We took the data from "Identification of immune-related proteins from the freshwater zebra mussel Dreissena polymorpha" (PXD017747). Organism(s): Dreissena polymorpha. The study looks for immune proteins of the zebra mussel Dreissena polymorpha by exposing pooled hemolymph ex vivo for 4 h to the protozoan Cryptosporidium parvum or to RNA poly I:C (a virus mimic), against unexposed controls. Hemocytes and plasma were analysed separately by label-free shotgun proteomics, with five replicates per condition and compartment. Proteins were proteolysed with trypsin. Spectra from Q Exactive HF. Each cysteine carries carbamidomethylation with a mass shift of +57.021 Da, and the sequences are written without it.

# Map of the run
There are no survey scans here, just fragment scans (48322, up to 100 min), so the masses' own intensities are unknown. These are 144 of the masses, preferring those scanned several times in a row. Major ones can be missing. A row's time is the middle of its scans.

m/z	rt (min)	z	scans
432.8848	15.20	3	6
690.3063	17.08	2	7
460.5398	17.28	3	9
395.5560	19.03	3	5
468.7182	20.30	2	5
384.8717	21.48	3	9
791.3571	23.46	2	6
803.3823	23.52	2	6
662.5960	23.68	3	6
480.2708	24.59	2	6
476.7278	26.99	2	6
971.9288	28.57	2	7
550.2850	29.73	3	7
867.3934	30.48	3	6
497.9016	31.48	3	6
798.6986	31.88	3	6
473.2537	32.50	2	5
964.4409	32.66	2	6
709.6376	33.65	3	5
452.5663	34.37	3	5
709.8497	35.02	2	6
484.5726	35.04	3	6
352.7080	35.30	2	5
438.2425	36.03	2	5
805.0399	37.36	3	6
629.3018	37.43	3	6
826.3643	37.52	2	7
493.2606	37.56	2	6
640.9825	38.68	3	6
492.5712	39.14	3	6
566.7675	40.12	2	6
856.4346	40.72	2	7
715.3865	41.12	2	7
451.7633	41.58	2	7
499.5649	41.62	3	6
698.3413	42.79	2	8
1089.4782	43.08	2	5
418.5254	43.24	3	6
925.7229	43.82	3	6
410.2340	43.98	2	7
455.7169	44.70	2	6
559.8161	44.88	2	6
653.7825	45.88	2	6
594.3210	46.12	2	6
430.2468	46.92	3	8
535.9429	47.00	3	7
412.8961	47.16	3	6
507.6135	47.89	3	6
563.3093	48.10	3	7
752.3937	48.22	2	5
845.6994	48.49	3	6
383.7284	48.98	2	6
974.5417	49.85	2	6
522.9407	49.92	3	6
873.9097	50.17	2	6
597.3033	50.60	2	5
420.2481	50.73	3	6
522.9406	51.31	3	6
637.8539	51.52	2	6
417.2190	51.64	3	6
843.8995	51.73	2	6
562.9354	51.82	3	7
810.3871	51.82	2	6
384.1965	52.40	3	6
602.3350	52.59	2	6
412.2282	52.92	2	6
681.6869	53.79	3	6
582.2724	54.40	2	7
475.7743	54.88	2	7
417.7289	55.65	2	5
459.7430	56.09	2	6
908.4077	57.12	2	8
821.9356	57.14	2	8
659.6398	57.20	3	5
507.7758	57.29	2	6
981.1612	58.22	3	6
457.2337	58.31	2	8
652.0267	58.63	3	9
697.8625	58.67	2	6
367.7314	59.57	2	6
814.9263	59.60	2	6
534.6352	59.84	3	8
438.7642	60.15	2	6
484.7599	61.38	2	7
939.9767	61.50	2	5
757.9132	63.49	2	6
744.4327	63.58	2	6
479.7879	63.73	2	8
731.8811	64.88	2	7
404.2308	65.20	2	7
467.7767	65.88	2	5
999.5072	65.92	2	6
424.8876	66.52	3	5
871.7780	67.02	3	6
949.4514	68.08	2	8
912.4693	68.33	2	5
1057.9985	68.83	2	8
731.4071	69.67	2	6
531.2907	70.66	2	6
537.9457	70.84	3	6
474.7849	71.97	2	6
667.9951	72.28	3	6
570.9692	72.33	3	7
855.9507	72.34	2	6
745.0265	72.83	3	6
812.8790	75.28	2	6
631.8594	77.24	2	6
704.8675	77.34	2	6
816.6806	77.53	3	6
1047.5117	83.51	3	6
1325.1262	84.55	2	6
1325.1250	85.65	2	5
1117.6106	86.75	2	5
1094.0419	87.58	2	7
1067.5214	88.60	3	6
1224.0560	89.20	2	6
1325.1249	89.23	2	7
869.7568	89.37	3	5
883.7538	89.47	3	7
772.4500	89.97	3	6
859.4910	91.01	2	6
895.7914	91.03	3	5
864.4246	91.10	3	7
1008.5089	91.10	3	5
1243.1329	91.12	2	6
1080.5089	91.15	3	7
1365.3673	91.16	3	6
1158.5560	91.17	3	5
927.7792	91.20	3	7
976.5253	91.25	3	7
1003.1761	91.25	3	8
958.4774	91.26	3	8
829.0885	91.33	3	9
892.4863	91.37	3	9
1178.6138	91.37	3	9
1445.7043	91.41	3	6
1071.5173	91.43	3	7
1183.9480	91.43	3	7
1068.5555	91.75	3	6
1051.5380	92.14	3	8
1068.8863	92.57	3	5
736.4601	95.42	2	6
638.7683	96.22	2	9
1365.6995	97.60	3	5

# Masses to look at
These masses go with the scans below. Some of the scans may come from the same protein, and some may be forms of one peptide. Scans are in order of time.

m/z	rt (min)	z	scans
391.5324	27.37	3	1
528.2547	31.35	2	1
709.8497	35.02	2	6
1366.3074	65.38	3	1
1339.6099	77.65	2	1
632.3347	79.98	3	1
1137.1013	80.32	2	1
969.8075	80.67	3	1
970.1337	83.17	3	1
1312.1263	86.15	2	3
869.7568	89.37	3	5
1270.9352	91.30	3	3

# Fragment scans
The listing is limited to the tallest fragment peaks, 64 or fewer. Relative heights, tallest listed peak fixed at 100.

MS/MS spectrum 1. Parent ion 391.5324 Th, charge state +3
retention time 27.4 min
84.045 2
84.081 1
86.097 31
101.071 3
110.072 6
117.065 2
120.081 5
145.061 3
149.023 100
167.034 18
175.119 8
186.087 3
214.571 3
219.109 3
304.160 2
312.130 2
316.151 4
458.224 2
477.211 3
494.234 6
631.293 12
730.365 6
Ion assignments:
y1	175.119
y2	304.160
y3	494.234
y4	631.293
y4++	316.151
y5	730.365
y7++	458.224
y3-NH3	477.211
immonium E-H2O	84.045
immonium L/I	86.097
immonium Q	101.071
immonium H	110.072
Possible sequences:
* IGSGQVHW[Trp->Kynurenin]ER (0.90)

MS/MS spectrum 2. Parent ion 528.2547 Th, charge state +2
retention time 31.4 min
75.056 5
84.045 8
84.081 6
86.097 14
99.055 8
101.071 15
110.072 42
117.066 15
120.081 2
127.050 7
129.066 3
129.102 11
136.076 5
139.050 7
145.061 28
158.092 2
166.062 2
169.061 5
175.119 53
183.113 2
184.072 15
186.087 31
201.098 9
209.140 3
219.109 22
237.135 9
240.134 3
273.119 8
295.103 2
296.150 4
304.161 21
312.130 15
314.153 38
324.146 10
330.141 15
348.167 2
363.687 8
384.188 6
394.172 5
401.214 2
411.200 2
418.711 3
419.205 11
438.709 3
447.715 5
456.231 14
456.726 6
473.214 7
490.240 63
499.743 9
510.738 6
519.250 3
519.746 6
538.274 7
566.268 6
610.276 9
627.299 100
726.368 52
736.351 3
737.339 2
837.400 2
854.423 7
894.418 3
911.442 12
Ion assignments:
y1	175.119
y2	304.161
y3	490.240
y4	627.299
y4++	314.153
y5	726.368
y5++	363.687
y6	854.423
y7	911.442
y7++	456.231
y8++	499.743
b2	145.061
b4	330.141
b6	566.268
y1-NH3	158.092
y3-NH3	473.214
y4-NH3	610.276
y6-NH3	837.400
y6-H2O++	418.711
y6-NH3++	419.205
y7-NH3	894.418
y7-NH3++	447.715
b2-H2O	127.050
b3-H2O	184.072
b4-H2O	312.130
b5-H2O	411.200
a2	117.066
a6	538.274
precursor-H2O++	519.250
precursor-NH3++	519.746
int. GQ	186.087
int. VH-CO	209.140
int. VH	237.135
int. SGQ	273.119
int. HW-CO	296.150
int. HW	324.146
immonium E-H2O	84.045
immonium Q	101.071
immonium H	110.072
Possible sequences:
* GSGQVHWER (0.99)

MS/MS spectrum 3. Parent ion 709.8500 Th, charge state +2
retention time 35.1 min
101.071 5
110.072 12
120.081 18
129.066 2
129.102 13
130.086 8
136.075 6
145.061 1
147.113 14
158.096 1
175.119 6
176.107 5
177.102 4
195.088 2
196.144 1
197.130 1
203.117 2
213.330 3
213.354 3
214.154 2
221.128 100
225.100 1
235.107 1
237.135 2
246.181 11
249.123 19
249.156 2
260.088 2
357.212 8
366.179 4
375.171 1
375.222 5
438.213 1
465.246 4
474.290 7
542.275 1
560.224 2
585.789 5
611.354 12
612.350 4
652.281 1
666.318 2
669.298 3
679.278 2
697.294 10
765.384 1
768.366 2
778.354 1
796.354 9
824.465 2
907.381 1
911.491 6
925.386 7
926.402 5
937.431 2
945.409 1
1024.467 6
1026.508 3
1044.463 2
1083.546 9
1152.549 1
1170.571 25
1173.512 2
Ion assignments:
y1	147.113
y2	246.181
y3	375.222
y4	474.290
y5	611.354
y7	824.465
y8	911.491
y9	1026.508
y10	1083.546
y10++	542.275
y11	1170.571
y11++	585.789
b2	249.123
b9	945.409
b10	1044.463
b11	1173.512
y1-H2O	129.102
y1-NH3	130.086
y3-H2O	357.212
y11-H2O	1152.549
b4-H2O	375.171
a2	221.128
int. SG	145.061
int. FS	235.107
int. VH	237.135
int. SGD	260.088
int. HVE	366.179
int. VHVE	465.246
immonium H	110.072
immonium F	120.081
Possible sequences:
* TFSGDSNVHVEVK (0.99)

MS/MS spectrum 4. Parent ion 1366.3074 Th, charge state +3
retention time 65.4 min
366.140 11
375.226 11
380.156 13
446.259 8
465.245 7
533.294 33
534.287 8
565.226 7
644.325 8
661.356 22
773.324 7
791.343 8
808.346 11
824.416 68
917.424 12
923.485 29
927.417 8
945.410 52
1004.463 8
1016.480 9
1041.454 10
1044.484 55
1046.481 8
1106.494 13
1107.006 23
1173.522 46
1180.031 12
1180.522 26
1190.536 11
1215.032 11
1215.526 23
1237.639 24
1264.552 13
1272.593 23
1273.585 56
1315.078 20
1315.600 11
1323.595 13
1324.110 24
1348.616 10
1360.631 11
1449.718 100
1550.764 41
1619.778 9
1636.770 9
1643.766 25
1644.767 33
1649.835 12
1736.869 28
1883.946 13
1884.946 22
Ion assignments:
y3	375.226
y4	446.259
y5	533.294
y6	661.356
y7	824.416
y8	923.485
y11	1237.639
y13	1449.718
y14	1550.764
y15	1649.835
y16	1736.869
y17	1883.946
b8	808.346
b9	945.410
b10	1044.484
b11	1173.522
b12	1272.593
b15	1643.766
b21++	1106.494
b22++	1180.031
b25++	1323.595
y6-NH3	644.325
b23-NH3++	1215.032
b24-NH3++	1264.552
b25-NH3++	1315.078
a10	1016.480
int. VHVE	465.245
b21++ iso1	1107.006
b22++ iso1	1180.522
b23-NH3++ iso1	1215.526
b15 iso1	1644.767
y17 iso1	1884.946
Possible sequences:
* TFSGDSNVHVEVKQDGGGEHMFSVTPDNSLVYQSADLK at M+2 (0.90)

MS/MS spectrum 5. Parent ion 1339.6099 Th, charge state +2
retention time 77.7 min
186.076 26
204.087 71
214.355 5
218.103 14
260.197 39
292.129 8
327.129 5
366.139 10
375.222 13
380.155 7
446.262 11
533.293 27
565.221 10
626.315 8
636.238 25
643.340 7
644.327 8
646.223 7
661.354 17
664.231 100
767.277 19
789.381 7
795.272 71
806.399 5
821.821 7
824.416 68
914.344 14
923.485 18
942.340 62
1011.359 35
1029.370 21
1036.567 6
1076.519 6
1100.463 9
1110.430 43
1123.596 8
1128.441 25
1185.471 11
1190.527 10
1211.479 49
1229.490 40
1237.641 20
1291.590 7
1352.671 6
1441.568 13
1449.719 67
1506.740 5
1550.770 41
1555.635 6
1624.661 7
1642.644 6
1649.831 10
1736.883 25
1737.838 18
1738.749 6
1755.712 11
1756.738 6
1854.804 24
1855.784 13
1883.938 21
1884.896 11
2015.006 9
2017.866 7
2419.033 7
Ion assignments:
y2	260.197
y3	375.222
y4	446.262
y5	533.293
y6	661.354
y7	824.416
y8	923.485
y9	1036.567
y10	1123.596
y11	1237.641
y12	1352.671
y13	1449.719
y14	1550.770
y15	1649.831
y16	1736.883
y17	1883.938
y19++	1076.519
b7	664.231
b8	795.272
b9	942.340
b10	1029.370
b11	1128.441
b12	1229.490
b14	1441.568
b16	1642.644
b16++	821.821
b17	1755.712
b18	1854.804
b19	2017.866
b23	2419.033
y6-H2O	643.340
y6-NH3	644.327
y7-H2O	806.399
b7-H2O	646.223
b10-H2O	1011.359
b11-H2O	1110.430
b12-H2O	1211.479
a7	636.238
a8	767.277
a9	914.344
int. YQ	292.129
int. PDN	327.129
int. PDNSLV	626.315
Possible sequences:
* [Gln->pyro-Glu]-QDGGGEHMFSVTPDNSLVYQSADLK (0.99)

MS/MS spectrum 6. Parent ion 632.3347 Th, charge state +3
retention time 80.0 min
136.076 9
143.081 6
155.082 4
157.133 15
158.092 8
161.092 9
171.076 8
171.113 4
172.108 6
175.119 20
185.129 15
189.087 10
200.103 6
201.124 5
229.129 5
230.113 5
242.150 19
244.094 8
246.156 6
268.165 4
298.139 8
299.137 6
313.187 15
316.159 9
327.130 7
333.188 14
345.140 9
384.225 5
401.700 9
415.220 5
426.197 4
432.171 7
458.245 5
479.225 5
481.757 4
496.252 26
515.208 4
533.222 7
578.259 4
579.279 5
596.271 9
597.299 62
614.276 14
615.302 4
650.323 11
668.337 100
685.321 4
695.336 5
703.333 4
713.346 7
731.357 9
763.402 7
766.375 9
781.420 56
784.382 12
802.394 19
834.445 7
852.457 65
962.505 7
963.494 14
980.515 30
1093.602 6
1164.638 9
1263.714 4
Ion assignments:
y1	175.119
y2	246.156
y9	980.515
y11	1164.638
b2	189.087
b4	432.171
b5	533.222
b7	731.357
b8	802.394
y1-NH3	158.092
y2-NH3	229.129
y7-H2O	763.402
b2-H2O	171.076
b3-H2O	299.137
b5-H2O	515.208
b6-H2O	614.276
b7-H2O	713.346
b8-H2O	784.382
a2	161.092
int. ALQ	313.187
int. TQD-H2O	327.130
int. TQD	345.140
int. ALQA	384.225
int. DTVV	415.220
Possible sequences:
* STQDTVVALQALSMFGAR (0.90)

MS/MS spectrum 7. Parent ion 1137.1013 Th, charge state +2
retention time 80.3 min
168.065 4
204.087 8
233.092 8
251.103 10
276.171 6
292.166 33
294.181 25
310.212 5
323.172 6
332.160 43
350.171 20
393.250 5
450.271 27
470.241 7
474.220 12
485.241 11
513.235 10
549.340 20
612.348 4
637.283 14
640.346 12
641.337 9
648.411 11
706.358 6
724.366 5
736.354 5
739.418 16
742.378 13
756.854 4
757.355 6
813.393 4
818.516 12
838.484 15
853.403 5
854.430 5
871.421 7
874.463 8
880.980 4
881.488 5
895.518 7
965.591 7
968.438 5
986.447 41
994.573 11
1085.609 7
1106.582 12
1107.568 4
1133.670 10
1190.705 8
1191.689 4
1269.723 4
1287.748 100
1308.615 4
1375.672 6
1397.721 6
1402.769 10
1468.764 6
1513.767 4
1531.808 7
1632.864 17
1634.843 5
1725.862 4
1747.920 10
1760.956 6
Ion assignments:
y2	294.181
y3	393.250
y4	450.271
y5	549.340
y6	648.411
y8	818.516
y9	965.591
y11	1133.670
y13	1287.748
y14	1402.769
y15	1531.808
y16	1632.864
y17	1760.956
y17++	880.980
b2	251.103
b3	350.171
b4	513.235
b6	742.378
b7	871.421
b8	986.447
b12	1308.615
b14++	756.854
b15++	813.393
y2-H2O	276.171
b2-H2O	233.092
b3-H2O	332.160
b6-H2O	724.366
b7-H2O	853.403
b8-H2O	968.438
a4	485.241
int. YK	292.166
int. PGPA	323.172
int. PGPAF	470.241
int. KTED	474.220
b14++ iso1	757.355
y17++ iso1	881.488
Possible sequences:
* YSVYKTEDPGPAFGLVVGVFK (0.99)

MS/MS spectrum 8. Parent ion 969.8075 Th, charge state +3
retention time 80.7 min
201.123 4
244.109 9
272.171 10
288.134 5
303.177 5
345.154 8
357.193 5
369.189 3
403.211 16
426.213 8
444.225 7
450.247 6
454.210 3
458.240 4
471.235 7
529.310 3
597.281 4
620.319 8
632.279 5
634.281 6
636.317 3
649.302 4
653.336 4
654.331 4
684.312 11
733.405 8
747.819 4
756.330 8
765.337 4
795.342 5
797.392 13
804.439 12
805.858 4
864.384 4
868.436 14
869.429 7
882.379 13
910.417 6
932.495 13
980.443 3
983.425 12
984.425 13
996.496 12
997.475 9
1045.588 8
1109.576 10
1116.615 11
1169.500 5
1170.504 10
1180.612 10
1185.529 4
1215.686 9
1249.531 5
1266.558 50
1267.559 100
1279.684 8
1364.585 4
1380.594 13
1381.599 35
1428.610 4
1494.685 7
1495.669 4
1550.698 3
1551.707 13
Ion assignments:
y3	303.177
y4	450.247
y5	597.281
y6	684.312
y7	797.392
y8	868.436
y9	996.496
y10	1109.576
y11	1180.612
y12	1279.684
b5	649.302
b8	910.417
b11	1185.529
b13	1428.610
b14++	765.337
y6-CH4SO	620.319
y8-CH4SO	804.439
y8-NH3++	426.213
y9-CH4SO	932.495
y11-CH4SO	1116.615
y12-CH4SO	1215.686
b5-NH3	632.279
b6-NH3++	345.154
b14-H2O++	756.330
b15-H2O++	805.858
Possible sequences:
* QRNSYGGFSSTQDTVVALQALSM[Oxidation]FGAR (0.99)
Another precursor seems to contribute: VTWGLNPWTSYNDMPR (2+), giving b2 201.123, y2 272.171, y3 403.211, b4 444.225, y6 795.342, y7 882.379, y8 983.425, y9 1169.500, y10 1266.558, y11 1380.594, y13 1550.698

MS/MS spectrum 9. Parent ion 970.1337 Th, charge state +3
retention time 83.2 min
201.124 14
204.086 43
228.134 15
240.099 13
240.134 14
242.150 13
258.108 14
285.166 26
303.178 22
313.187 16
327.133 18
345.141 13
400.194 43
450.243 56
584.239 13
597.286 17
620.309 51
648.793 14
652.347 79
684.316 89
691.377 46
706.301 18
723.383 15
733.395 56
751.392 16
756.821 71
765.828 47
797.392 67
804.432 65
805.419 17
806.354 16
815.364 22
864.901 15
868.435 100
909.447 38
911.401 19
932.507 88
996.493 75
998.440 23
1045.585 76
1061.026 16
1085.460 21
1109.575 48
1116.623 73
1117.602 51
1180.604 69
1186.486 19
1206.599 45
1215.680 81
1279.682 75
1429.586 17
Compared with scan 8, the neutral mass is about 0.98 Da heavier. Shared peaks include scan 8's y5, y6, y7, y8, y9, y10, y11 and y12. Shifted by that mass, divided by the ion's charge: scan 8's b8 to 911.401, b13 to 1429.586, b14++ to 765.828.
Ion assignments:
y3	303.178
y4	450.243
y5	597.286
y6	684.316
y7	797.392
y8	868.435
y9	996.493
y10	1109.575
y11	1180.604
y12	1279.682
b2	285.166
b3	400.194
b8	911.401
b9	998.440
b10	1085.460
b13	1429.586
b14++	765.828
b15++	815.364
b16++	864.901
y7-CH4SO	733.395
y8-CH4SO	804.432
y10-CH4SO	1045.585
y11-CH4SO	1116.623
y12-CH4SO	1215.680
b12-H2O++	648.793
b13-H2O++	706.301
b14-H2O++	756.821
b15-H2O++	806.354
int. TV	201.124
int. LQ	242.150
int. ALQ	313.187
int. TQD-H2O	327.133
int. TQD	345.141
Possible sequences:
* QRN[Deamidated]SYGGFSSTQDTVVALQALSM[Oxidation]FGAR (0.65)
* Q[Deamidated]RNSYGGFSSTQDTVVALQALSM[Oxidation]FGAR (0.30)
Positional isomers that this scan does not fully resolve.

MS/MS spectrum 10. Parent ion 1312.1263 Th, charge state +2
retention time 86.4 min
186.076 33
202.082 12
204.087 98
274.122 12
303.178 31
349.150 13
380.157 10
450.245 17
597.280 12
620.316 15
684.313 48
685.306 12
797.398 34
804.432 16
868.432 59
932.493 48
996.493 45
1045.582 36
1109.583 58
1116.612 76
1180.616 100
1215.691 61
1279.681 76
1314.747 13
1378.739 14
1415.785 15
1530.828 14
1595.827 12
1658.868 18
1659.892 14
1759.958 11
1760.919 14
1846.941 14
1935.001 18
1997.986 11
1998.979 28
Compared with scan 8, this peptide measures about 284.16 Da lighter. Recurring here: that scan's y5, y6, y7, y8, y9, y10, y11 and y12.
Ion assignments:
y3	303.178
y4	450.245
y5	597.280
y6	684.313
y7	797.398
y8	868.432
y9	996.493
y10	1109.583
y11	1180.616
y12	1279.681
y13	1378.739
y19	1997.986
b2	202.082
y6-CH4SO	620.316
y8-CH4SO	804.432
y9-CH4SO	932.493
y10-CH4SO	1045.582
y11-CH4SO	1116.612
y12-CH4SO	1215.691
y13-CH4SO	1314.747
y15-CH4SO	1530.828
int. GGFS	349.150
Possible sequences:
* NSYGGFSSTQDTVVALQALSM[Oxidation]FGAR (0.99)

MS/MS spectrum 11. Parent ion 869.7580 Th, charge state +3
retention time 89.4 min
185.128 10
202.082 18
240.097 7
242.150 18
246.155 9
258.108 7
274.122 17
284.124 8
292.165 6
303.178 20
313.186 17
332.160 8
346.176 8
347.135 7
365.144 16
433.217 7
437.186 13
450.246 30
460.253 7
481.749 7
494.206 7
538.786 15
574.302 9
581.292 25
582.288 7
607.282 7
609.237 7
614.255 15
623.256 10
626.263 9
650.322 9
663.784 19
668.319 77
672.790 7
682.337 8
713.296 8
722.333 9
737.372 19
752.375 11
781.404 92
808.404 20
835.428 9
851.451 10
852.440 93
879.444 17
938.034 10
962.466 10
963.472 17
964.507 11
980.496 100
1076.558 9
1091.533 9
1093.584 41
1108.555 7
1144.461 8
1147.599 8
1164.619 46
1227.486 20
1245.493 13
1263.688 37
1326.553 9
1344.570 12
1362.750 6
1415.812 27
Relative to scan 10, the neutral mass is about 15.99 Da lighter. The peaks in common include scan 10's b2, y3 and y4. Shifted by that mass: scan 10's y5 to 581.292, y6 to 668.319, y7 to 781.404, y8 to 852.440, y9 to 980.496.
Ion assignments:
y2	246.155
y3	303.178
y4	450.246
y5	581.292
y6	668.319
y7	781.404
y8	852.440
y9	980.496
y10	1093.584
y11	1164.619
y12	1263.688
y13	1362.750
b2	202.082
b3	365.144
b6	626.263
b7	713.296
b11	1144.461
b12	1245.493
b13	1344.570
y4-NH3	433.217
y9-NH3	963.472
y9-H2O++	481.749
y10-NH3	1076.558
y10-NH3++	538.786
y11-NH3	1147.599
y11-NH3++	574.302
b3-H2O	347.135
b6-NH3	609.237
b12-H2O	1227.486
b13-H2O	1326.553
int. AL	185.128
int. LQ	242.150
int. ALQ	313.186
Possible sequences:
* NSYGGFSSTQDTVVALQALSMFGAR (0.99)
Another precursor seems to contribute: LCYVALDFEQEMQTAASSSSLEK (3+), giving b2 274.122, b3 437.186, y7 737.372, y8 808.404, y9 879.444, y11 1108.555

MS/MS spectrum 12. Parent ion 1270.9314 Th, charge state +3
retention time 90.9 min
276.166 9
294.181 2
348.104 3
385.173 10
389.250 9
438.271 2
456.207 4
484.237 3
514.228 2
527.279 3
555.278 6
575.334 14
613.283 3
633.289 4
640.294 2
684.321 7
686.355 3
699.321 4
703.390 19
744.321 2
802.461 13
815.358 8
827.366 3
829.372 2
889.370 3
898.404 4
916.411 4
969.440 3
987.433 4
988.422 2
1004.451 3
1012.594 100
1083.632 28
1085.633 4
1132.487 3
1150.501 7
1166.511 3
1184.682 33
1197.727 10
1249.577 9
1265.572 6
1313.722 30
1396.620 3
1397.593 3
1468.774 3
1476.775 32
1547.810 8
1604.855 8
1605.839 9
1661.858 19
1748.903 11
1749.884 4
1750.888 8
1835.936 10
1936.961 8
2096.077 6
Ion assignments:
y2	276.166
y3	389.250
y4	575.334
y5	703.390
y6	802.461
y8	1012.594
y9	1083.632
y10	1184.682
y11	1313.722
y12	1476.775
y13	1547.810
y14	1604.855
y15	1661.858
y16	1748.903
y17	1835.936
y18	1936.961
b5	456.207
b6	555.278
b7	684.321
b8	815.358
b9	916.411
b10	987.433
b11	1150.501
b12	1249.577
b13	1396.620
y5-NH3	686.355
b9-H2O	898.404
b10-H2O	969.440
b11-H2O	1132.487
a6	527.279
int. PSAE	385.173
int. PIVQ	438.271
int. PSAEV	484.237
int. PSAEVE	613.283
Possible sequences:
* APSAEVEMTAYVM[Oxidation]MSM[Oxidation]LTSSGGAYETAPIVQWLTR (0.45)
* APSAEVEMTAYVM[Oxidation]M[Oxidation]SMLTSSGGAYETAPIVQWLTR (0.40)
* APSAEVEMTAYVMM[Oxidation]SM[Oxidation]LTSSGGAYETAPIVQWLTR (0.10)
Positional isomers that this scan does not fully resolve.

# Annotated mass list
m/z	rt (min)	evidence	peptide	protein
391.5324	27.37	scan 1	IGSGQVHW[Trp->Kynurenin]ER	Alpha-2-macroglobulin (A0A9D4K7I7)
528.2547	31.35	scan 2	GSGQVHWER	Alpha-2-macroglobulin (A0A9D4K7I7)
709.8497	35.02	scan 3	TFSGDSNVHVEVK	Alpha-2-macroglobulin (A0A9D4K7I7)
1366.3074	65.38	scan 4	TFSGDSNVHVEVKQDGGGEHMFSVTPDNSLVYQSADLK at M+2	Alpha-2-macroglobulin (A0A9D4K7I7)
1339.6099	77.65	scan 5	[Gln->pyro-Glu]-QDGGGEHMFSVTPDNSLVYQSADLK	Alpha-2-macroglobulin (A0A9D4K7I7)
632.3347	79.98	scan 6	STQDTVVALQALSMFGAR	Alpha-2-macroglobulin (A0A9D4K7I7)
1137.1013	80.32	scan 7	YSVYKTEDPGPAFGLVVGVFK	Alpha-2-macroglobulin (A0A9D4K7I7)
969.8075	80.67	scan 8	QRNSYGGFSSTQDTVVALQALSM[Oxidation]FGAR	Alpha-2-macroglobulin (A0A9D4K7I7)
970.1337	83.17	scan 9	QRN[Deamidated]SYGGFSSTQDTVVALQALSM[Oxidation]FGAR (site uncertain)	Alpha-2-macroglobulin (A0A9D4K7I7)
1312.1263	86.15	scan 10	NSYGGFSSTQDTVVALQALSM[Oxidation]FGAR	Alpha-2-macroglobulin (A0A9D4K7I7)
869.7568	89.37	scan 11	NSYGGFSSTQDTVVALQALSMFGAR	Alpha-2-macroglobulin (A0A9D4K7I7)
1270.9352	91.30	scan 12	APSAEVEMTAYVM[Oxidation]MSM[Oxidation]LTSSGGAYETAPIVQWLTR (site uncertain)	Alpha-2-macroglobulin (A0A9D4K7I7)

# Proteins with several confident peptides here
- Scans 1, 2, 3, 4, 5, 6, 7, 8, 9, 10, 11 and 12: 10 peptides of Alpha-2-macroglobulin (DPMN_107739, A0A9D4K7I7). These scans cover residues 1320-1329, 1345-1444 and 1467-1487 of its 1786 residues.